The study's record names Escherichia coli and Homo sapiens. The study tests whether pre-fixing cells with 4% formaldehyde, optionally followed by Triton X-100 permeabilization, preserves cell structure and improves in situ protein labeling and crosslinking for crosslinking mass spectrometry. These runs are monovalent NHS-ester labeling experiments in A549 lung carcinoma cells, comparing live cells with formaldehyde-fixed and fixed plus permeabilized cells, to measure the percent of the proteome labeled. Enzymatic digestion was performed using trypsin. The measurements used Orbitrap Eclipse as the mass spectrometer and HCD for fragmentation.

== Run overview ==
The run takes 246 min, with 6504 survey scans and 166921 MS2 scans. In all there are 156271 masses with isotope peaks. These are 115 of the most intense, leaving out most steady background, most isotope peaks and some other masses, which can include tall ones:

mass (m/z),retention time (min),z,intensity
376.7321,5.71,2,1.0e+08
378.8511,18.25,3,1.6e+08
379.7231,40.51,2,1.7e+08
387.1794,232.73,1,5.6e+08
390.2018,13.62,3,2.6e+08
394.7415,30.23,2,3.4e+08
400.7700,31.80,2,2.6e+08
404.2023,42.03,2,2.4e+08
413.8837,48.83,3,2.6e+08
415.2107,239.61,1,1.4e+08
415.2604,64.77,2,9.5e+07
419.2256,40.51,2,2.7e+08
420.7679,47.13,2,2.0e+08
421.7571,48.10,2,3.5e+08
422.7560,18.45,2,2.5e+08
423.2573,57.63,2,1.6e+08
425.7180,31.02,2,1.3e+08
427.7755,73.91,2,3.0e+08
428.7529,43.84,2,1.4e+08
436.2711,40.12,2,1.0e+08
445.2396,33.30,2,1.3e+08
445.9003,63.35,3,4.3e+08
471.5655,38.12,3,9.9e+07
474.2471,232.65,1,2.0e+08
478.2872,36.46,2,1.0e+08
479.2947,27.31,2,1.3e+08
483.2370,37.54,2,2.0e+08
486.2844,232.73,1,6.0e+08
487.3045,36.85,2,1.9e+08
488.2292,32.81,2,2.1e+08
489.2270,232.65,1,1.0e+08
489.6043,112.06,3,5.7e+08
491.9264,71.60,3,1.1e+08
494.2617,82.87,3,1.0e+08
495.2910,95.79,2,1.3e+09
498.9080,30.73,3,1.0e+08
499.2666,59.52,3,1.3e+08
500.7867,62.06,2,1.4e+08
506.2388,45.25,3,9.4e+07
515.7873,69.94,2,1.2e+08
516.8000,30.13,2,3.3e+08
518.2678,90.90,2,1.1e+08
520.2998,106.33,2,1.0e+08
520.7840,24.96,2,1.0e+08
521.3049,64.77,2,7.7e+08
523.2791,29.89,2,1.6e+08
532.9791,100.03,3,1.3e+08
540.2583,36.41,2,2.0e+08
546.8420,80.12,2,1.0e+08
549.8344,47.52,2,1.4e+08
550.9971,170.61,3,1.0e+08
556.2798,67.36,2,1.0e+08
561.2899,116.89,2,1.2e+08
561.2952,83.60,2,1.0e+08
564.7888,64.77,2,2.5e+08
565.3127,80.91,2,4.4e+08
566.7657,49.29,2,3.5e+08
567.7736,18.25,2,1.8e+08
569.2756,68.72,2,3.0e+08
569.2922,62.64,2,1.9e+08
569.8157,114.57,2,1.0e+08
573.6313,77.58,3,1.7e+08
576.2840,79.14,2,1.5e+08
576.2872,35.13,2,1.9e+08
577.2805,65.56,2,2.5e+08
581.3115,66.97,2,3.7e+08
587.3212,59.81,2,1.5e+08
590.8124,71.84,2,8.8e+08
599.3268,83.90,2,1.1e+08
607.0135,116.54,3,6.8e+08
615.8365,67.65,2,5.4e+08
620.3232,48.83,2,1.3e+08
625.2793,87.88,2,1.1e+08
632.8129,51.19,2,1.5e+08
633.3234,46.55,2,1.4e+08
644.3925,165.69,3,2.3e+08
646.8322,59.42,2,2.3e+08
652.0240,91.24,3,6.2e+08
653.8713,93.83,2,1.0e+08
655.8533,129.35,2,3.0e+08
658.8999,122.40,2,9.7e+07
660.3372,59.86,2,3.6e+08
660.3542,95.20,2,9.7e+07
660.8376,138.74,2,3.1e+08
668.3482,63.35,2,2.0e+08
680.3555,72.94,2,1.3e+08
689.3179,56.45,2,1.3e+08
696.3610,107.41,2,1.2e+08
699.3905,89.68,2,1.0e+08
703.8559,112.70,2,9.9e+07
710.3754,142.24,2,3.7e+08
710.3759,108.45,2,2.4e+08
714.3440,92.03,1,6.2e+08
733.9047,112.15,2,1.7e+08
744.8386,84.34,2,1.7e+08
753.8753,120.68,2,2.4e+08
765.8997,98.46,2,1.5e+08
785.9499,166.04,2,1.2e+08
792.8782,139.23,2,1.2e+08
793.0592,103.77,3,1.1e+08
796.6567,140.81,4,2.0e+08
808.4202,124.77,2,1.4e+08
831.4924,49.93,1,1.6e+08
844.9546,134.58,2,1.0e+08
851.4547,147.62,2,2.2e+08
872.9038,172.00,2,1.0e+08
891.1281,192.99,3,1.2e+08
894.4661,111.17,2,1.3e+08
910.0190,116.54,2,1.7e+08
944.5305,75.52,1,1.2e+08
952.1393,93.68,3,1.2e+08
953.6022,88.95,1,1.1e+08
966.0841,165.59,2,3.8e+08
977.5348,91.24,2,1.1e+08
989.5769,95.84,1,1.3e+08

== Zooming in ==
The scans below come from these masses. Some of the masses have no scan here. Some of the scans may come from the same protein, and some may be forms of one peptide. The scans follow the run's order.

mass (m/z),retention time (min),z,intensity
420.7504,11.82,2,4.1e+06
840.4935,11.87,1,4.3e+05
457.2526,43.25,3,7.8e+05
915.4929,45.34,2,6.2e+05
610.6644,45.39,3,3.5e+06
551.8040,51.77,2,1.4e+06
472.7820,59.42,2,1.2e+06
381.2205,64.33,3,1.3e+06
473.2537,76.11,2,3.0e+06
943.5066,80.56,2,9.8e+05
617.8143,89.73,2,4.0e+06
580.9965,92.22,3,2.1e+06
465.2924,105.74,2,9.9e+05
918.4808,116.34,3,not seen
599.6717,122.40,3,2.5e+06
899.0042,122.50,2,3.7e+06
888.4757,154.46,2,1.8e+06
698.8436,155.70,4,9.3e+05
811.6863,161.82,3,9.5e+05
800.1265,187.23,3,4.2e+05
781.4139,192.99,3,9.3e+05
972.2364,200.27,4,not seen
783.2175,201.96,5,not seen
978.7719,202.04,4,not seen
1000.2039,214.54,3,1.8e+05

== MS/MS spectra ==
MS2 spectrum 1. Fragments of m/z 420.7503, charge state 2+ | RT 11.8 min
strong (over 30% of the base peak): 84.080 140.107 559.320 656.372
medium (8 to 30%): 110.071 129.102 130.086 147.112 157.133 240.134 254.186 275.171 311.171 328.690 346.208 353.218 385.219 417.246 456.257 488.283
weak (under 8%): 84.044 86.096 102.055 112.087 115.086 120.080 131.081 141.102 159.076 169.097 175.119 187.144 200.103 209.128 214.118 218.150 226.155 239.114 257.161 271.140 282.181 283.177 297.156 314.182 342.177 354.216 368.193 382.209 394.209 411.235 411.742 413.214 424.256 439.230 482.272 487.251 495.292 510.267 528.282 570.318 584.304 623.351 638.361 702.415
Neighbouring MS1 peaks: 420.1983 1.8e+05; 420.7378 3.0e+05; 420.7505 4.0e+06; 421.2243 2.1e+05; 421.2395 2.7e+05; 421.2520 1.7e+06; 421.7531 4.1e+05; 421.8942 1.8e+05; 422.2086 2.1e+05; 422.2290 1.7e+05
Peaks accounted for: {"84.044": "immonium Q-NH3", "84.080": "immonium K-NH3", "129.102": "y1-H2O", "130.086": "y1-NH3", "147.112": "y1", "209.128": "y4 2+", "257.161": "y2-H2O", "275.171": "y2", "346.208": "y3", "411.742": "precursor-H2O 2+", "417.246": "y4", "424.256": "b4", "495.292": "b5"}
Best match: TKPPAAQK
Posterior probability: 0.90
Protein: Ras-GEF domain-containing family member 1A (RASGEF1A, Q8N9B8)

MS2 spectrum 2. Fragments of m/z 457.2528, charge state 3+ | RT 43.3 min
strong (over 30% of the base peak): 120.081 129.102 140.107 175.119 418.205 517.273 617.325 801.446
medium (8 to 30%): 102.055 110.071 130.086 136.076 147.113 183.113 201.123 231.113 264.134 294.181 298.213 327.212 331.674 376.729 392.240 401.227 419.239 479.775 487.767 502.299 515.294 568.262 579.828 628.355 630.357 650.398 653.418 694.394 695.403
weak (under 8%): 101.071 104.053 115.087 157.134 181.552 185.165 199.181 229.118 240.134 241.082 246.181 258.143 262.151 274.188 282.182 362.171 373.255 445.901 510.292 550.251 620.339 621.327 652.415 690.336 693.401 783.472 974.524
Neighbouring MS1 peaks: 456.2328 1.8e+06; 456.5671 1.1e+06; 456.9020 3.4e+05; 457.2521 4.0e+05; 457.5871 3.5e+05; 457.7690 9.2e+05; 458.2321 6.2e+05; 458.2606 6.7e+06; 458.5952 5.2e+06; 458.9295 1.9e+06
Peaks accounted for: {"102.055": "immonium E", "175.119": "y1", "240.134": "b4-H2O 2+", "418.205": "y3", "419.239": "y10 3+", "487.767": "y8 2+", "517.273": "y4", "579.828": "y9 2+", "628.355": "y10 2+", "630.357": "y5", "974.524": "y8"}
Best match: NPK[Propionyl]TDKLVNER
Posterior probability: 0.90
Protein: Sodium/potassium-transporting ATPase subunit alpha-1 (ATP1A1, P05023)

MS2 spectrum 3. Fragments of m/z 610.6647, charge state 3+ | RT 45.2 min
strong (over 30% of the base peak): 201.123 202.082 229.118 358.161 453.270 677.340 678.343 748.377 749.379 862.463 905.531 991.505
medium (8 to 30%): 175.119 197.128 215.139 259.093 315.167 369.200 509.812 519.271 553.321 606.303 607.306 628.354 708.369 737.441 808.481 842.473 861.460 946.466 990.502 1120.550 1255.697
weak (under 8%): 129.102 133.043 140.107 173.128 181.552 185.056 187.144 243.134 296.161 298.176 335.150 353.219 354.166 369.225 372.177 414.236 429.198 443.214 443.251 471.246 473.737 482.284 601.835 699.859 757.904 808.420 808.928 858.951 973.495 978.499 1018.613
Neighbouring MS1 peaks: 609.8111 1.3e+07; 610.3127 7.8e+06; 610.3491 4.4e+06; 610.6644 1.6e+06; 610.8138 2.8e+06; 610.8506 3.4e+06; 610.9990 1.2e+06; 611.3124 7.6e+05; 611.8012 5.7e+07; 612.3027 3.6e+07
Peaks accounted for: {"129.102": "y1-H2O", "133.043": "immonium C(cam)", "187.144": "a2", "197.128": "b2-H2O", "201.123": "y2-NH3", "215.139": "b2", "298.176": "b3-H2O", "414.236": "internal-PTSK", "628.354": "y12 2+", "699.859": "y13-NH3 2+", "708.369": "y13 2+", "757.904": "y14 2+", "808.420": "y15 2+", "808.928": "y15 2+ M+1", "842.473": "y8", "858.951": "y16 2+", "1255.697": "y12"}
Best match: LTTVC[Carbamidomethyl]PTSKPQTQGLAK
Posterior probability: 0.90
Protein: Proto-oncogene tyrosine-protein kinase Src (SRC, P12931)

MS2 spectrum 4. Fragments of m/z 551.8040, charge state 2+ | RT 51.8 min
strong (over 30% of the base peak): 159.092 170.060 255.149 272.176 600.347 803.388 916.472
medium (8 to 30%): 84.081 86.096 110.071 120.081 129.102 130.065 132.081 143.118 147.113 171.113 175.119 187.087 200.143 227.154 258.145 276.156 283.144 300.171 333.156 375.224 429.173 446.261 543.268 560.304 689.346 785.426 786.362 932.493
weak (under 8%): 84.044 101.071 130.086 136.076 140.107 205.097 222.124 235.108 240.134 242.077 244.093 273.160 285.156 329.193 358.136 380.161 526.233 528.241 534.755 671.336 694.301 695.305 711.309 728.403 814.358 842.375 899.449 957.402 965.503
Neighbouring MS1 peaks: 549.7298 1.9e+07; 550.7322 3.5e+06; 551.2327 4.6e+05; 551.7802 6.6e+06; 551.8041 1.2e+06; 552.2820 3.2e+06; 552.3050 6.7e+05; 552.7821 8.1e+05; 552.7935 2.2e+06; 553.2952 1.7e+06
Peaks accounted for: {"84.044": "immonium Q-NH3", "101.071": "immonium Q", "120.081": "immonium F", "143.118": "a2", "171.113": "b2", "175.119": "y1", "300.171": "b3-H2O", "600.347": "y6", "728.403": "y7", "785.426": "y8", "932.493": "y9"}
Best match: AVFGQPAAVSR
Posterior probability: 0.99
Protein: Torsin-4A (TOR4A, Q9NXH8)
Another precursor seems to contribute: WLNENAVEK [z=2] - y1 147.113, y2 276.156, y3 375.224, y4 446.261, y5 560.304, y6 689.346, y7 803.388, y8 916.472

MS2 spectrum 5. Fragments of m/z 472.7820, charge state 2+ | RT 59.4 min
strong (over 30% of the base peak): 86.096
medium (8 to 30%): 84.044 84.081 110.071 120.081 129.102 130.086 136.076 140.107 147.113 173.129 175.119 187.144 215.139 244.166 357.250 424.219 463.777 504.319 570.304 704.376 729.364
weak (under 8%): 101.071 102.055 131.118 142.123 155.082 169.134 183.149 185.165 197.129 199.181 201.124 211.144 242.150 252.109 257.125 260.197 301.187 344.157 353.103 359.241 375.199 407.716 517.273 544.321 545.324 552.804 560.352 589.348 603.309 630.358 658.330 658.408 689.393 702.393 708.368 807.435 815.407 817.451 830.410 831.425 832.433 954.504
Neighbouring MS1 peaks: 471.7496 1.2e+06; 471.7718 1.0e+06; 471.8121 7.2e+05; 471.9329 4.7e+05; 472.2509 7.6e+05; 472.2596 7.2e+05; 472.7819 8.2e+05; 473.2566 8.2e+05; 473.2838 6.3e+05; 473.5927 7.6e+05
Peaks accounted for: {"84.044": "immonium Q-NH3", "84.081": "immonium K-NH3", "86.096": "immonium L/I", "101.071": "a1", "120.081": "immonium F", "129.102": "y1-H2O", "130.086": "y1-NH3", "147.113": "y1", "257.125": "b3", "260.197": "y2", "357.250": "y3", "424.219": "b4-NH3", "463.777": "precursor-H2O 2+", "504.319": "y4", "570.304": "b5-H2O"}
Best match: QGAK[Propionyl]FPIK
Posterior probability: 0.90
Protein: Proto-oncogene tyrosine-protein kinase Src (SRC, P12931) (or a close relative)

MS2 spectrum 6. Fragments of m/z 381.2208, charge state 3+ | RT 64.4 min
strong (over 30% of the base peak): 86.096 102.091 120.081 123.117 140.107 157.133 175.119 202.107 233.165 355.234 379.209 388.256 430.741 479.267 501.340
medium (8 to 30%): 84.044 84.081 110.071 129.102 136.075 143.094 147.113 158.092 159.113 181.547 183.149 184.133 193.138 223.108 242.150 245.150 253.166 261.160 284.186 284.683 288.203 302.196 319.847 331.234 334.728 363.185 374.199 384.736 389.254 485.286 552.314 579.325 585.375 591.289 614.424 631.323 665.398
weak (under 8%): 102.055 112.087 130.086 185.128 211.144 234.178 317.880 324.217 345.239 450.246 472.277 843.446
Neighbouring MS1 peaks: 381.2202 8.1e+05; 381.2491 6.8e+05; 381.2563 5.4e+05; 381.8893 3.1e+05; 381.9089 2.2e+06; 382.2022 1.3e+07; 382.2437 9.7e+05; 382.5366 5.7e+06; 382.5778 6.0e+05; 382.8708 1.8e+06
Peaks accounted for: {"86.096": "immonium L/I", "112.087": "immonium R-NH3", "120.081": "immonium F", "157.133": "a2", "158.092": "y1-NH3", "175.119": "y1", "185.128": "b2", "319.847": "y8 3+", "374.199": "y6 2+", "379.209": "y3", "430.741": "y7 2+", "479.267": "y8 2+", "579.325": "internal-PLRPD", "591.289": "y5", "843.446": "y7-NH3"}
Best match: ALPLRPDGFR
Posterior probability: 0.99
Protein: Torsin-4A (TOR4A, Q9NXH8)

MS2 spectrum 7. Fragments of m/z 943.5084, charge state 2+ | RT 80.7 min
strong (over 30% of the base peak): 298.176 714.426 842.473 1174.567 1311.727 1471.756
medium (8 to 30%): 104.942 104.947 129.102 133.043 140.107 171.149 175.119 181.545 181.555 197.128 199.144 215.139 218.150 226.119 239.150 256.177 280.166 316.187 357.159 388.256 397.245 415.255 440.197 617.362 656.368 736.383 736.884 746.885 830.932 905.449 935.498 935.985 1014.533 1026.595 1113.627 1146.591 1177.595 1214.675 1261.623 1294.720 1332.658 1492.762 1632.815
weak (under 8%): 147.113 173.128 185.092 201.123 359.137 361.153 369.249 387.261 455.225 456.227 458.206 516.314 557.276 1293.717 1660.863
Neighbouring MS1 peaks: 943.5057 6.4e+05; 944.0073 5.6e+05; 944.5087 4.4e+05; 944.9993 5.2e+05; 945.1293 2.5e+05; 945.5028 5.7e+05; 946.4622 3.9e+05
Compared with scan 3, this peptide measures about 56.03 Da heavier. Recurring here: that scan's b2 and y8. Shifted by that mass, divided by the ion's charge: that scan's y12 to 1311.727, y12 2+ to 656.368, y13 2+ to 736.383.
Peaks accounted for: {"129.102": "y1-H2O", "133.043": "immonium C(cam)", "147.113": "y1", "197.128": "b2-H2O", "201.123": "y2-NH3", "215.139": "b2", "218.150": "y2", "226.119": "internal-PQ", "298.176": "b3-H2O", "316.187": "b3", "357.159": "internal-VC[Carbamidomethyl]P", "359.137": "internal-C[Carbamidomethyl]PT", "361.153": "internal-TVC[Carbamidomethyl]", "387.261": "a4", "388.256": "y4", "397.245": "b4-H2O", "415.255": "b4", "455.225": "internal-PQTQ", "458.206": "internal-TVC[Carbamidomethyl]P", "516.314": "y5", "557.276": "b5-H2O", "617.362": "y6", "656.368": "y12 2+", "736.383": "y13 2+", "736.884": "y13 2+ M+1", "842.473": "y8", "1026.595": "y9", "1113.627": "y10", "1214.675": "y11", "1293.717": "y12-H2O", "1294.720": "y12-H2O M+1", "1311.727": "y12", "1471.756": "y13"}
Best match: LTTVC[Carbamidomethyl]PTSK[Propionyl]PQTQGLAK
Posterior probability: 0.90
Protein: Proto-oncogene tyrosine-protein kinase Src (SRC, P12931)

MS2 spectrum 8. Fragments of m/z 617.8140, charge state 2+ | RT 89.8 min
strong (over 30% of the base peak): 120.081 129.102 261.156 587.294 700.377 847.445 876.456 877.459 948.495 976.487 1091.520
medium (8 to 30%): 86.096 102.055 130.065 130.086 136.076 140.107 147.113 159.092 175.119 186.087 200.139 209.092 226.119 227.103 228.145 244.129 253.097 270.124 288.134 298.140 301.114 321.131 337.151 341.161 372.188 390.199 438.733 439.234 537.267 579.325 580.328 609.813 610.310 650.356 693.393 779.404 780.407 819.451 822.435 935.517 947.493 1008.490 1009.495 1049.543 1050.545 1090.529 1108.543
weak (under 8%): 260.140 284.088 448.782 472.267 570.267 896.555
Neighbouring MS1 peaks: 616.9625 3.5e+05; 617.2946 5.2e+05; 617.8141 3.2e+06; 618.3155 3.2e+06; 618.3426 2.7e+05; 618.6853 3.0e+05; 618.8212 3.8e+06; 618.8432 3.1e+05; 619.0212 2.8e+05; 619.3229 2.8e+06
Peaks accounted for: {"86.096": "immonium L/I", "102.055": "immonium E", "136.076": "immonium Y", "159.092": "immonium W", "175.119": "y1", "260.140": "a2", "270.124": "b2-H2O", "288.134": "b2", "341.161": "b3-H2O", "438.733": "y8 2+", "579.325": "y5", "650.356": "y6", "779.404": "y7", "876.456": "y8", "947.493": "y9"}
Best match: WTAPEAALYGR
Posterior probability: 0.65
Other candidates: WTAPEAIQYR (0.30)
Protein: Proto-oncogene tyrosine-protein kinase Src (SRC, P12931) (or a close relative), if the peptide is right

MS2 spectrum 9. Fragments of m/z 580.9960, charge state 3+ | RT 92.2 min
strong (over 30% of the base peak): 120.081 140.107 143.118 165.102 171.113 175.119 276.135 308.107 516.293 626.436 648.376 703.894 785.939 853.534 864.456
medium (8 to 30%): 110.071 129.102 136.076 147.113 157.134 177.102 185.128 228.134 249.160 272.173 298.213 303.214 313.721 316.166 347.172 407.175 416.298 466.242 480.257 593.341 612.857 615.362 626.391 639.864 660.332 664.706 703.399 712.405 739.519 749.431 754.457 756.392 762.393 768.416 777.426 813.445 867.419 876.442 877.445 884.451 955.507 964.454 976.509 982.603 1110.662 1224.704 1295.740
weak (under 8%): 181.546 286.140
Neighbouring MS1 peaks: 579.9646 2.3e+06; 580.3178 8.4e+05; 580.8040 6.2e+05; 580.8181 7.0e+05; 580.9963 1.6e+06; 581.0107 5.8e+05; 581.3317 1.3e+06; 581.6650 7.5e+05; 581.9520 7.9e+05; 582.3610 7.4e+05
Peaks accounted for: {"120.081": "immonium F", "143.118": "a2", "171.113": "b2", "175.119": "y1", "228.134": "internal-NL", "276.135": "internal-FQ", "303.214": "y2", "313.721": "y5 2+", "347.172": "internal-FQA", "416.298": "y3", "612.857": "y10 2+", "626.436": "y5", "639.864": "y11-NH3 2+", "648.376": "y11 2+", "703.399": "y12-H2O 2+", "703.894": "y12-NH3 2+", "712.405": "y12 2+", "739.519": "y6", "777.426": "y13-NH3 2+", "785.939": "y13 2+", "982.603": "y8", "1110.662": "y9", "1224.704": "y10", "1295.740": "y11"}
Best match: AVFQANQENLPILKR
Posterior probability: 0.99
Protein: Sodium/potassium-transporting ATPase subunit alpha-1 (ATP1A1, P05023)

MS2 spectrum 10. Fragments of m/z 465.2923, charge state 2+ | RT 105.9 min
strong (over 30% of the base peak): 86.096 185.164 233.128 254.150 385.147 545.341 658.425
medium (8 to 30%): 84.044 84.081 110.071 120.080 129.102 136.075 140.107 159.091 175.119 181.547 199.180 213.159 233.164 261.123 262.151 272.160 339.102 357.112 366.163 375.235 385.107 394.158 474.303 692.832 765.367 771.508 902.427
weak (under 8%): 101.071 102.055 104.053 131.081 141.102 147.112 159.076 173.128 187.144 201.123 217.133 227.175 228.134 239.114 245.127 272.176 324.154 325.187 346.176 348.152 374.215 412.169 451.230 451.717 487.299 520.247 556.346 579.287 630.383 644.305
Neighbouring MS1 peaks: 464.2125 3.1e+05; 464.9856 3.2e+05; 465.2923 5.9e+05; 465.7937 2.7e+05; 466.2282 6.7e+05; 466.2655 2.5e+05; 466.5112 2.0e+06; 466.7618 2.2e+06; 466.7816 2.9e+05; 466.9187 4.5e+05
Peaks accounted for: {"86.096": "immonium L/I", "131.081": "a2", "159.076": "b2", "175.119": "y1", "245.127": "y2-NH3", "254.150": "b3-H2O", "262.151": "y2", "272.160": "b3", "375.235": "y3", "474.303": "y4", "545.341": "y5", "658.425": "y6", "771.508": "y7"}
Best match: ASLLAVLSR
Posterior probability: 0.99
Protein: Torsin-4A (TOR4A, Q9NXH8)
Another precursor seems to contribute: VLPYPFTHHWQFER [z=4] - b2 213.159, y3 451.230, y4 579.287, y5 765.367, y6 902.427

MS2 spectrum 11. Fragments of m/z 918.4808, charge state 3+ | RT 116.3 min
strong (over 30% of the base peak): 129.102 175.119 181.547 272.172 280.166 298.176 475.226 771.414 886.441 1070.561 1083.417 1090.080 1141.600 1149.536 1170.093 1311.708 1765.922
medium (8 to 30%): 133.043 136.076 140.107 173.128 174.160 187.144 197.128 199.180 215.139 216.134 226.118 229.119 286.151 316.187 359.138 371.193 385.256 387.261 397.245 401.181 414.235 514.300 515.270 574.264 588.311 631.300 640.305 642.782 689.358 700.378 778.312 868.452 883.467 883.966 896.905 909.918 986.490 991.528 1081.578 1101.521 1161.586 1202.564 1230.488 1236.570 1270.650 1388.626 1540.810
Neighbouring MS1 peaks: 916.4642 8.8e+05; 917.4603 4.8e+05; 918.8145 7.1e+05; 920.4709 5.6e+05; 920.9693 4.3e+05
Against scan 7, the neutral mass is about 867.42 Da heavier. Recurring here: scan 7's b2 and b3. Moved by the same mass, divided by the ion's charge: scan 7's y12 2+ to 1090.080 (y19 2+ here), y13 2+ to 1170.093 (y20 2+ here).
Peaks accounted for: {"133.043": "immonium C(cam)", "175.119": "y1", "187.144": "a2", "197.128": "b2-H2O", "215.139": "b2", "216.134": "internal-SK", "226.118": "internal-PQ", "272.172": "y2", "298.176": "b3-H2O", "316.187": "b3", "359.138": "internal-C[Carbamidomethyl]PT", "371.193": "internal-AK[Propionyl]D", "385.256": "y3", "397.245": "b4-H2O", "414.235": "internal-PTSK", "514.300": "y4", "700.378": "y5", "771.414": "y6", "883.467": "y15 2+", "883.966": "y15 2+ M+1", "886.441": "y7", "1070.561": "y8", "1090.080": "y19 2+", "1141.600": "y9", "1161.586": "y20-NH3 2+", "1170.093": "y20 2+", "1311.708": "y11", "1540.810": "y13", "1765.922": "y15"}
Best match: LTTVC[Carbamidomethyl]PTSKPQTQGLAK[Propionyl]DAWEIPR
Posterior probability: 0.90
Protein: Proto-oncogene tyrosine-protein kinase Src (SRC, P12931)

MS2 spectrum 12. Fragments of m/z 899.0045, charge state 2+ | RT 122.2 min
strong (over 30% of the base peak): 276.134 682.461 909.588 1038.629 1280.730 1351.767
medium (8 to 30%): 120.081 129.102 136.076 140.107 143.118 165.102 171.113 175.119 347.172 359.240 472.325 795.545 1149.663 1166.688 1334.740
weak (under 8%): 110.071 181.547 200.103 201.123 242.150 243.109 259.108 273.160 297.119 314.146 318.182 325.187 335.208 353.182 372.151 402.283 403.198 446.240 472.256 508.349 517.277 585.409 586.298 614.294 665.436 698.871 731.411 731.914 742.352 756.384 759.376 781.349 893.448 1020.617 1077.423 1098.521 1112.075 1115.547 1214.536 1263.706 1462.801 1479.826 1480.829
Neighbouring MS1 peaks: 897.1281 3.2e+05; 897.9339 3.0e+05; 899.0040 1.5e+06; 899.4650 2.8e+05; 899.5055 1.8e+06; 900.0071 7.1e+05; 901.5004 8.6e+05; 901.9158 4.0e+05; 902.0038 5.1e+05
Against scan 9, this peptide measures about 56.03 Da heavier. Recurring here: scan 9's b2 and y1. Shifted by that mass: that scan's y2 to 359.240, y3 to 472.325, y5 to 682.461, y6 to 795.545, y8 to 1038.629.
Peaks accounted for: {"120.081": "immonium F", "143.118": "a2", "171.113": "b2", "175.119": "y1", "200.103": "internal-QA", "243.109": "internal-NQ", "276.134": "internal-FQ", "314.146": "internal-QAN", "318.182": "b3", "325.187": "internal-NLP", "347.172": "internal-FQA", "359.240": "y2", "372.151": "internal-NQE", "446.240": "b4", "472.325": "y3", "508.349": "internal-PILK[Propionyl]", "517.277": "b5", "585.409": "y4", "614.294": "b6-NH3", "665.436": "y5-NH3", "682.461": "y5", "731.411": "y12-H2O 2+", "731.914": "y12-H2O 2+ M+1", "742.352": "b7-NH3", "759.376": "b7", "795.545": "y6", "909.588": "y7", "1020.617": "y8-H2O", "1038.629": "y8", "1098.521": "b10-NH3", "1115.547": "b10", "1149.663": "y9-NH3", "1166.688": "y9", "1263.706": "y10-NH3", "1280.730": "y10", "1334.740": "y11-NH3", "1351.767": "y11", "1462.801": "y12-NH3", "1479.826": "y12", "1480.829": "y12 M+1"}
Best match: AVFQANQENLPILK[Propionyl]R
Posterior probability: 0.90
Protein: Sodium/potassium-transporting ATPase subunit alpha-1 (ATP1A1, P05023)

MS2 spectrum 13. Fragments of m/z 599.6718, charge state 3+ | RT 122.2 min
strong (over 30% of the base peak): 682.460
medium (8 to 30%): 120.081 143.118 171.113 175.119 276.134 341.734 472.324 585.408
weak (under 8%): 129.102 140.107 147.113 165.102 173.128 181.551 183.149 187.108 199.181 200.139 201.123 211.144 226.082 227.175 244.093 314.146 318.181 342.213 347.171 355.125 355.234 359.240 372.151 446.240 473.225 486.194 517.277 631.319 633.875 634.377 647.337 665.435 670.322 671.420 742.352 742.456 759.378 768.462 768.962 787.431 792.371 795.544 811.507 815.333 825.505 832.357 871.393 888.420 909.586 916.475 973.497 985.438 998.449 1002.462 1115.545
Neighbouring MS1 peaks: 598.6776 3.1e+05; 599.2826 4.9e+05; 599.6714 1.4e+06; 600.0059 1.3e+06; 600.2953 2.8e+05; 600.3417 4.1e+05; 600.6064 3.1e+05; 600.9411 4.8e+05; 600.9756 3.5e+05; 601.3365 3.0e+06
The same neutral mass as scan 12, in a different charge state and at about the same time. Recurring here: that scan's b10, y1, y2, y3, y4, y5, y6 and y7.
Peaks accounted for: {"120.081": "immonium F", "143.118": "a2", "171.113": "b2", "175.119": "y1", "183.149": "internal-LP-CO", "199.181": "internal-IL-CO", "211.144": "internal-LP", "226.082": "internal-EN-H2O", "227.175": "internal-IL", "244.093": "internal-EN", "276.134": "internal-FQ", "314.146": "internal-QAN", "318.181": "b3", "341.734": "y5 2+", "342.213": "y2-NH3", "347.171": "internal-FQA", "359.240": "y2", "372.151": "internal-NQE", "446.240": "b4", "472.324": "y3", "486.194": "internal-NQEN", "517.277": "b5", "585.408": "y4", "631.319": "b6", "665.435": "y5-NH3", "682.460": "y5", "742.352": "b7-NH3", "759.378": "b7", "795.544": "y6", "871.393": "b8-NH3", "888.420": "b8", "909.586": "y7", "985.438": "b9-NH3", "1002.462": "b9", "1115.545": "b10"}
Best match: AVFQANQENLPILK[Propionyl]R
Posterior probability: 0.90
Protein: Sodium/potassium-transporting ATPase subunit alpha-1 (ATP1A1, P05023)

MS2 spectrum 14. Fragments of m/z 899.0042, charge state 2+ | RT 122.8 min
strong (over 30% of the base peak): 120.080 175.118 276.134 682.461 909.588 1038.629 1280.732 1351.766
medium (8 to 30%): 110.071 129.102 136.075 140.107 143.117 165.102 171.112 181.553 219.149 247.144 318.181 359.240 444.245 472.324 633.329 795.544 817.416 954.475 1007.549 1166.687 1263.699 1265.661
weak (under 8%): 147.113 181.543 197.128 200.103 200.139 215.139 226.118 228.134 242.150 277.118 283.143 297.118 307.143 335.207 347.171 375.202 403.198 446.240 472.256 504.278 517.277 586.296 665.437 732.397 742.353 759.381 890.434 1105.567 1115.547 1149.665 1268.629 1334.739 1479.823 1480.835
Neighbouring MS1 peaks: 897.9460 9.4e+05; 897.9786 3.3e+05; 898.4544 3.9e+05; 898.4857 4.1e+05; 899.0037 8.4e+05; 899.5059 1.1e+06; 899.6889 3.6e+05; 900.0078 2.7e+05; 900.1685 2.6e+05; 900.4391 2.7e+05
Same neutral mass as scan 13, at another charge. Shared peaks include scan 13's b7, b10, y1, y2, y3, y5, y6 and y7.
Peaks accounted for: {"120.080": "immonium F", "143.117": "a2", "171.112": "b2", "175.118": "y1", "200.103": "internal-QA", "200.139": "internal-NL-CO", "219.149": "internal-VF-CO", "228.134": "internal-NL", "247.144": "internal-VF", "276.134": "internal-FQ", "318.181": "b3", "347.171": "internal-FQA", "359.240": "y2", "375.202": "internal-VFQ", "446.240": "b4", "472.324": "y3", "517.277": "b5", "665.437": "y5-NH3", "682.461": "y5", "742.353": "b7-NH3", "759.381": "b7", "795.544": "y6", "909.588": "y7", "1038.629": "y8", "1115.547": "b10", "1149.665": "y9-NH3", "1166.687": "y9", "1263.699": "y10-NH3", "1280.732": "y10", "1334.739": "y11-NH3", "1351.766": "y11", "1479.823": "y12", "1480.835": "y12 M+1"}
Best match: AVFQANQENLPILK[Propionyl]R
Posterior probability: 0.90
Protein: Sodium/potassium-transporting ATPase subunit alpha-1 (ATP1A1, P05023)

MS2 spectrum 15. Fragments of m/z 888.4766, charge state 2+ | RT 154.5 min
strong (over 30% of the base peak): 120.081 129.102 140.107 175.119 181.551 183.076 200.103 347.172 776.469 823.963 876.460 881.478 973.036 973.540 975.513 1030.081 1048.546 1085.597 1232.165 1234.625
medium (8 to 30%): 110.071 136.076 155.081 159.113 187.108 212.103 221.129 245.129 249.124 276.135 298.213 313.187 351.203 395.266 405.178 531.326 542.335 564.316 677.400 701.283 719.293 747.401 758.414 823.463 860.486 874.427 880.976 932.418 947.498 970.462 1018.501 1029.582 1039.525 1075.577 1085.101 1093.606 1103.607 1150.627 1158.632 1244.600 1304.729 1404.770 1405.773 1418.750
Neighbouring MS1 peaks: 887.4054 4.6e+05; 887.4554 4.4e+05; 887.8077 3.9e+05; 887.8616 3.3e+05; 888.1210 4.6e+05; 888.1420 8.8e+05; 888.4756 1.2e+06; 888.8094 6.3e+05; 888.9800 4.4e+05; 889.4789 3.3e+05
Peaks accounted for: {"120.081": "immonium F", "136.076": "immonium Y", "175.119": "y1", "245.129": "b2", "395.266": "internal-PIK[Propionyl]", "542.335": "b4", "876.460": "y8", "947.498": "y9", "1048.546": "y10", "1234.625": "y11", "1418.750": "y12"}
Best match: FPIK[Propionyl]WTAPEAALYGR
Posterior probability: 0.90
Protein: Proto-oncogene tyrosine-protein kinase Src (SRC, P12931) (or a close relative)

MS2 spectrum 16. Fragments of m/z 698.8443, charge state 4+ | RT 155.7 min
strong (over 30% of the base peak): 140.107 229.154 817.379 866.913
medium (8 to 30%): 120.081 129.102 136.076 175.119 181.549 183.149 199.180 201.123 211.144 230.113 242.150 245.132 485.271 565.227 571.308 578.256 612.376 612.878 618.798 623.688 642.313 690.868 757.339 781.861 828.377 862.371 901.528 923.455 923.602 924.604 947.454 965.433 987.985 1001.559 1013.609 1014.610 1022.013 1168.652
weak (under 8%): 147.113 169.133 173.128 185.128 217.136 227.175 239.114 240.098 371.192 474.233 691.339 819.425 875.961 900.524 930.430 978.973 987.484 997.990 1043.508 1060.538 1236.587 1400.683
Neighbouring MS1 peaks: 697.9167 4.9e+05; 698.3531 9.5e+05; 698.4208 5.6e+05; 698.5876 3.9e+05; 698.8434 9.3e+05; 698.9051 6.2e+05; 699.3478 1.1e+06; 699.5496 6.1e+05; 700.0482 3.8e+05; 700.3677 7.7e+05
Peaks accounted for: {"120.081": "immonium F", "136.076": "immonium Y", "173.128": "internal-SL-CO", "175.119": "y1", "201.123": "internal-SL", "230.113": "b2", "242.150": "internal-LQ", "578.256": "b5", "618.798": "y10 2+", "642.313": "y5", "691.339": "b6", "757.339": "y6", "781.861": "y12 2+", "817.379": "y13 2+", "828.377": "y7", "866.913": "y14 2+", "923.455": "y15 2+", "930.430": "b8-NH3", "947.454": "b8", "965.433": "y8", "978.973": "y16-NH3 2+", "987.484": "y16 2+", "987.985": "y16 2+ M+1", "1043.508": "b9-NH3", "1060.538": "b9", "1236.587": "y10"}
Best match: TQFNSLQQLVAYYSK[Propionyl]HADGLC[Carbamidomethyl]HR
Posterior probability: 0.85
Protein: Proto-oncogene tyrosine-protein kinase Src (SRC, P12931)

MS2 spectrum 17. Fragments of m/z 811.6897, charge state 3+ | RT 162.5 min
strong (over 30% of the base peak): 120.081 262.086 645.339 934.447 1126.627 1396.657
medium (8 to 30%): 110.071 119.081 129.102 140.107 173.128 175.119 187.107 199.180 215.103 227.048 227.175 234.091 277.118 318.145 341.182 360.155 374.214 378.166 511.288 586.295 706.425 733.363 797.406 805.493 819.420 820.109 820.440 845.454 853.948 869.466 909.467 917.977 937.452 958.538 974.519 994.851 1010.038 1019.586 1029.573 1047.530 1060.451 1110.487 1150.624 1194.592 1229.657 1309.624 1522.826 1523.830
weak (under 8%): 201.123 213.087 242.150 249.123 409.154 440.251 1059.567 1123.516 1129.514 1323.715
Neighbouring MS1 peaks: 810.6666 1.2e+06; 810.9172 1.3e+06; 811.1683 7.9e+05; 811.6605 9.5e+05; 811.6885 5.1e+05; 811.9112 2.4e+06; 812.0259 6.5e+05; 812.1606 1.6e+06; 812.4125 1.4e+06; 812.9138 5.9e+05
Peaks accounted for: {"120.081": "immonium F", "175.119": "y1", "187.107": "a2", "215.103": "b2", "374.214": "y3", "586.295": "y5", "733.363": "y6", "937.452": "y8", "1060.451": "y18 2+", "1123.516": "y10"}
Best match: DVVSC[Carbamidomethyl]FRDEMAGEGFFPDQAR
Posterior probability: 0.90
Protein: Torsin-4A (TOR4A, Q9NXH8)
Another precursor seems to contribute: TC[Carbamidomethyl]FETFPDKVAIQLNDTHPALSIPELMR [z=4] - b2 262.086, b3 409.154, y5 645.339, y7 845.454, y8 958.538, y9 1029.573, y10 1126.627

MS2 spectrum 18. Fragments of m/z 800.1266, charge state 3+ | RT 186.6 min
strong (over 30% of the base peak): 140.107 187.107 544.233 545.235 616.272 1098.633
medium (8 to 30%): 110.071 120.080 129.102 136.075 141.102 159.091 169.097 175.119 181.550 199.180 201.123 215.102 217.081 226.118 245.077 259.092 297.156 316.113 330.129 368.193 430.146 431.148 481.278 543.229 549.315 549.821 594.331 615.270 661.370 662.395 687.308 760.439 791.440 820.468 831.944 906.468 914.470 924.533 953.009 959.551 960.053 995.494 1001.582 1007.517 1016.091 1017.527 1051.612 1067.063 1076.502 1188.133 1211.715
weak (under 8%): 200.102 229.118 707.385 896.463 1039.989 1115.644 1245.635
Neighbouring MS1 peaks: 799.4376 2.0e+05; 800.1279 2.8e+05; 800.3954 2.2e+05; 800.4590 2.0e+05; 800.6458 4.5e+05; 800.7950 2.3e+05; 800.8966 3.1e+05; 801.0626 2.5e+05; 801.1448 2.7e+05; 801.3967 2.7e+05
Peaks accounted for: {"110.071": "immonium H", "141.102": "a2", "169.097": "b2", "175.119": "y1", "297.156": "b3", "368.193": "b4", "481.278": "b5", "549.821": "y10 2+", "594.331": "b12 2+", "791.440": "b16 2+", "959.551": "y18 2+", "960.053": "y18 2+ M+1", "1001.582": "y9", "1016.091": "y19 2+", "1051.612": "y20 2+", "1098.633": "y10", "1115.644": "y21 2+", "1211.715": "y11"}
Best match: APQALASILQGHLPPSALLTMLR
Posterior probability: 0.90
Protein: BLOC-2 complex member HPS6 (HPS6, Q86YV9)
Another precursor seems to contribute: DVDEAYMNKVELESRLEGLTDEINFLR [z=4] - b2 215.102, b3 330.129, y4 549.315, y5 662.395, y7 906.468, y8 1007.517

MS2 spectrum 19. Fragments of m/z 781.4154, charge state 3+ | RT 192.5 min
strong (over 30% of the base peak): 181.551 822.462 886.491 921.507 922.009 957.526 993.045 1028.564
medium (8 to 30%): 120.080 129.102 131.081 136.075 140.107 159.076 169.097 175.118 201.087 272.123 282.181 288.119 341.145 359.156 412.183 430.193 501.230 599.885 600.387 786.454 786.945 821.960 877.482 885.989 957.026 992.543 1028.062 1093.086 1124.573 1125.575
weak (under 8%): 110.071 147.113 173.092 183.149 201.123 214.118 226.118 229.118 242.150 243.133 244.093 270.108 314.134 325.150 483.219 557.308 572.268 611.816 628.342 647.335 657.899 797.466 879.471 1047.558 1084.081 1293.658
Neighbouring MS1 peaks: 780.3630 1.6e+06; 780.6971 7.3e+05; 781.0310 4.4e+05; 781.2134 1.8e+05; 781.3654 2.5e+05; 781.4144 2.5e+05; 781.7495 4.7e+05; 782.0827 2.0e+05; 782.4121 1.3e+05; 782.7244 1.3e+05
Peaks accounted for: {"131.081": "a2", "159.076": "b2", "175.118": "y1", "214.118": "internal-AAA", "270.108": "b3-H2O", "272.123": "internal-AEA", "288.119": "b3", "341.145": "b4-H2O", "359.156": "b4", "412.183": "b5-H2O", "430.193": "b5", "483.219": "b6-H2O", "501.230": "b6", "572.268": "b7", "599.885": "y11 2+", "600.387": "y11 2+ M+1", "821.960": "y15 2+", "822.462": "y15 2+ M+1", "877.482": "y16-NH3 2+", "885.989": "y16 2+", "921.507": "y17 2+", "957.026": "y18 2+", "992.543": "y19 2+", "1028.062": "y20 2+"}
Best match: SAEAAAAQAEEDLRASLLAVLSR
Posterior probability: 0.90
Protein: Torsin-4A (TOR4A, Q9NXH8)

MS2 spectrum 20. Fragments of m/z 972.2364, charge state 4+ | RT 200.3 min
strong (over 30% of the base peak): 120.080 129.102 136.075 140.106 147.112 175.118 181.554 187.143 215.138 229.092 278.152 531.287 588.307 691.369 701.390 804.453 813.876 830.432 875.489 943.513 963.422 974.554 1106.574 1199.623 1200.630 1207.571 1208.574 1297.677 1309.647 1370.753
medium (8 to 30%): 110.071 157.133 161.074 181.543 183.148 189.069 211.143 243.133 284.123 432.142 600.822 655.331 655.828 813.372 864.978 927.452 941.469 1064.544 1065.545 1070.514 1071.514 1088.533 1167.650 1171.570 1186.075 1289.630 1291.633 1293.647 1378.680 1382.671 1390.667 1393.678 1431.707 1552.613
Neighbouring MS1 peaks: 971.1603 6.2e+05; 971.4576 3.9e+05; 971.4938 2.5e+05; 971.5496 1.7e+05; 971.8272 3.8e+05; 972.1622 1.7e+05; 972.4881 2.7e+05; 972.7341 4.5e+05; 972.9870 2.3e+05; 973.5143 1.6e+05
Peaks accounted for: {"110.071": "immonium H", "120.080": "immonium F", "136.075": "immonium Y", "175.118": "y1", "531.287": "y5", "588.307": "y6", "655.331": "b11 2+", "655.828": "b11 2+ M+1", "701.390": "y7", "830.432": "y8", "927.452": "b24 3+", "943.513": "y9", "1071.514": "y28 3+", "1106.574": "y10", "1289.630": "b22-NH3 2+", "1291.633": "b11-H2O", "1309.647": "b11", "1390.667": "b24 2+"}
Best match: C[Carbamidomethyl]SSILLHGK[Propionyl]EQPLDEELKDAFQNAYLELGGLGER
Posterior probability: 0.35
Other candidates: FHLTPLSYETLEFASGFASEQC[Carbamidomethyl]PEGIVAISTNTLR (0.10)
Protein: Sodium/potassium-transporting ATPase subunit alpha-1 (ATP1A1, P05023), if the peptide is right

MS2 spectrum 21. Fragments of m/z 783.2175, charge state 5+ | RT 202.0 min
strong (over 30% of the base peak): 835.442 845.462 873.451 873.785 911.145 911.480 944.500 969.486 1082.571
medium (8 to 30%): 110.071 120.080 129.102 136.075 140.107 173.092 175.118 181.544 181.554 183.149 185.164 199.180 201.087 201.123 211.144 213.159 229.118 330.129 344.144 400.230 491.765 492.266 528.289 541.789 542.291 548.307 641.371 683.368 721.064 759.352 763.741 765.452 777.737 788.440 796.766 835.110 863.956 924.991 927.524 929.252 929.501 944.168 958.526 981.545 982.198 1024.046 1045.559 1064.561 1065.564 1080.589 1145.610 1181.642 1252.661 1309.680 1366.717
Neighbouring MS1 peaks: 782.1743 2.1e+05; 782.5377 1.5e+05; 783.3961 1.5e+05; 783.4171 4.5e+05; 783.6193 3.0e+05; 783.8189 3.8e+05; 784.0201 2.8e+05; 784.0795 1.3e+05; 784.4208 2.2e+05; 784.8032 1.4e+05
Peaks accounted for: {"110.071": "immonium H", "120.080": "immonium F", "173.092": "a2", "175.118": "y1", "183.149": "internal-PL-CO", "185.164": "internal-LV-CO", "201.087": "b2", "201.123": "internal-LD-CO", "211.144": "internal-PL", "213.159": "internal-LV", "229.118": "internal-LD", "330.129": "internal-EAE", "344.144": "internal-LDD", "400.230": "y3", "491.765": "y8 2+", "492.266": "y8 2+ M+1", "528.289": "y4", "541.789": "b10 2+", "542.291": "b10 2+ M+1", "548.307": "y9 2+", "641.371": "y5", "759.352": "b7", "763.741": "y19 3+", "788.440": "y6", "796.766": "y20 3+", "835.110": "y21 3+", "835.442": "y21 3+ M+1", "845.462": "y7", "873.451": "y22 3+", "873.785": "y22 3+ M+1", "911.145": "y23 3+", "911.480": "y23 3+ M+1", "944.168": "y24 3+", "944.500": "y24 3+ M+1", "958.526": "y16 2+", "969.486": "b9", "1024.046": "y17 2+", "1064.561": "b10-H2O", "1065.564": "b10-H2O M+1", "1080.589": "y18 2+", "1082.571": "b10", "1181.642": "b11", "1309.680": "y22 2+"}
Best match: AEAEEKTPLLVLDDVELMPRPLLDELHGFLQPQR
Posterior probability: 0.99
Protein: Torsin-4A (TOR4A, Q9NXH8)

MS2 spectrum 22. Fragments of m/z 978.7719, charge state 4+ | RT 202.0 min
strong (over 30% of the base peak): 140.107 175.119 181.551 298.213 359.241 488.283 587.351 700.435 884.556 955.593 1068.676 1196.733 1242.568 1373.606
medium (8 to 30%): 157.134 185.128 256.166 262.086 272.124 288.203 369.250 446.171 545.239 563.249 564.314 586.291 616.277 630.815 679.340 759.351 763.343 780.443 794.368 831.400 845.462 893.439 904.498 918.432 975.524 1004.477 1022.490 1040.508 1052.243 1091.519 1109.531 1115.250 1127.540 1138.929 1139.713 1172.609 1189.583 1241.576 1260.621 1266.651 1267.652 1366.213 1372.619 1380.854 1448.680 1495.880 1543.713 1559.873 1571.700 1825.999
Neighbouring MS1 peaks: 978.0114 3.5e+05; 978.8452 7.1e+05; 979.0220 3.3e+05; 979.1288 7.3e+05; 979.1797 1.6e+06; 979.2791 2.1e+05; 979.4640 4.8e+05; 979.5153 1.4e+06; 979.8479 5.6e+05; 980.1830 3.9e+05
Same neutral mass as scan 21, at another charge and at about the same time. The peaks in common include that scan's b7, y1 and y7.
Peaks accounted for: {"175.119": "y1", "272.124": "b3", "759.351": "b7", "845.462": "y7", "1366.213": "y23 2+"}
Best match: AEAEEKTPLLVLDDVELMPRPLLDELHGFLQPQR
Posterior probability: 0.60
Protein: Torsin-4A (TOR4A, Q9NXH8), if the peptide is right

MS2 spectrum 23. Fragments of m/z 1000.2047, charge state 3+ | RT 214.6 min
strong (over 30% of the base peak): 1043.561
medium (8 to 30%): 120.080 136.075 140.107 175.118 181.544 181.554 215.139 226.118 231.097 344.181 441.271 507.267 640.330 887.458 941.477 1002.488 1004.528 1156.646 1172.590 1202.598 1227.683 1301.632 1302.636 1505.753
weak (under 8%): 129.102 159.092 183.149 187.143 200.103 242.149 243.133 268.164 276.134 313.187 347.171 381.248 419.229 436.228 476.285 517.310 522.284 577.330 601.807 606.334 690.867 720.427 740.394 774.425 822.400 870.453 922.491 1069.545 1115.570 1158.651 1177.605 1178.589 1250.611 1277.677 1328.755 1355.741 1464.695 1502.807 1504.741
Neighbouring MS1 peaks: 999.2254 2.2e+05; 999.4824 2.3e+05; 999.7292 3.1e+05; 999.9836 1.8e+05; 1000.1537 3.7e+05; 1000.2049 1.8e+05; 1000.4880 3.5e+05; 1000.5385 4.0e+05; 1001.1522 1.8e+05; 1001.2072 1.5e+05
Peaks accounted for: {"120.080": "immonium F", "159.092": "immonium W", "175.118": "y1", "231.097": "b2", "313.187": "internal-QLA", "344.181": "b3", "347.171": "internal-FQA", "517.310": "y5", "522.284": "y10 2+", "774.425": "y7", "870.453": "b8", "1043.561": "y10", "1069.545": "b10", "1156.646": "y11", "1227.683": "y12", "1355.741": "y13", "1502.807": "y14"}
Best match: TELIGDQLAQLNTVFQALPTAAWGATLR
Posterior probability: 0.90
Protein: BLOC-2 complex member HPS6 (HPS6, Q86YV9)

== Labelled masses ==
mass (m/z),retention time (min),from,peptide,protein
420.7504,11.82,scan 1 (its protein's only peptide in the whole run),TKPPAAQK,RASGEF1A (rests on one peptide)
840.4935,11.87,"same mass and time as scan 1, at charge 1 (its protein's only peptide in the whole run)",TKPPAAQK,RASGEF1A (rests on one peptide)
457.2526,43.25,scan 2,NPK[Propionyl]TDKLVNER,ATP1A1
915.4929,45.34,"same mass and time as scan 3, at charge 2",LTTVC[Carbamidomethyl]PTSKPQTQGLAK,SRC
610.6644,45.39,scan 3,LTTVC[Carbamidomethyl]PTSKPQTQGLAK,SRC
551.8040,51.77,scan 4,AVFGQPAAVSR,TOR4A
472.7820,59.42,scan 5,QGAK[Propionyl]FPIK,SRC (or a close relative)
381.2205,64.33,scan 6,ALPLRPDGFR,TOR4A
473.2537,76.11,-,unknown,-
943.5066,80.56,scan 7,LTTVC[Carbamidomethyl]PTSK[Propionyl]PQTQGLAK,SRC
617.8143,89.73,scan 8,WTAPEAALYGR (uncertain),"SRC (or a close relative), if the peptide is right"
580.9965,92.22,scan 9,AVFQANQENLPILKR,ATP1A1
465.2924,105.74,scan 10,ASLLAVLSR,TOR4A
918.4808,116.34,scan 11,LTTVC[Carbamidomethyl]PTSKPQTQGLAK[Propionyl]DAWEIPR,SRC
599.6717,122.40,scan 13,AVFQANQENLPILK[Propionyl]R,ATP1A1
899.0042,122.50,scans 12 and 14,AVFQANQENLPILK[Propionyl]R,ATP1A1
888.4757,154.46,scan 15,FPIK[Propionyl]WTAPEAALYGR,SRC (or a close relative)
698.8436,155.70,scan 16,TQFNSLQQLVAYYSK[Propionyl]HADGLC[Carbamidomethyl]HR,SRC
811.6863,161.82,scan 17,DVVSC[Carbamidomethyl]FRDEMAGEGFFPDQAR,TOR4A
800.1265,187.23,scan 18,APQALASILQGHLPPSALLTMLR,HPS6
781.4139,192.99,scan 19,SAEAAAAQAEEDLRASLLAVLSR,TOR4A
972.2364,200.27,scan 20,C[Carbamidomethyl]SSILLHGK[Propionyl]EQPLDEELKDAFQNAYLELGGLGER (only a guess),"ATP1A1, if the peptide is right"
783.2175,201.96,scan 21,AEAEEKTPLLVLDDVELMPRPLLDELHGFLQPQR,TOR4A
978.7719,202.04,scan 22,AEAEEKTPLLVLDDVELMPRPLLDELHGFLQPQR (uncertain),"TOR4A, if the peptide is right"
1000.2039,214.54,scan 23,TELIGDQLAQLNTVFQALPTAAWGATLR,HPS6

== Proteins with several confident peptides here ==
- Scans 2, 9, 12, 13 and 14: 2 peptides of Sodium/potassium-transporting ATPase subunit alpha-1 (ATP1A1, P05023). These scans cover residues 431-445 and 838-848 of its 1023 residues. Scan 20 may belong here too.
- Scans 3, 5, 7, 11, 15 and 16: 5 peptides of Proto-oncogene tyrosine-protein kinase Src (SRC, P12931). These scans cover residues 221-267 and 423-441 of its 536 residues. 2 of the peptides could also come from a close relative. Scan 8 may belong here too.
- Scans 4, 6, 10, 17, 19 and 21: 6 peptides of Torsin-4A (TOR4A, Q9NXH8). These scans cover residues 160-170, 254-287, 318-350 and 370-390 of its 423 residues. Scan 22 may belong here too.
- Scans 18 and 23: 2 peptides of BLOC-2 complex member HPS6 (HPS6, Q86YV9). These scans cover residues 434-456 and 496-523 of its 775 residues.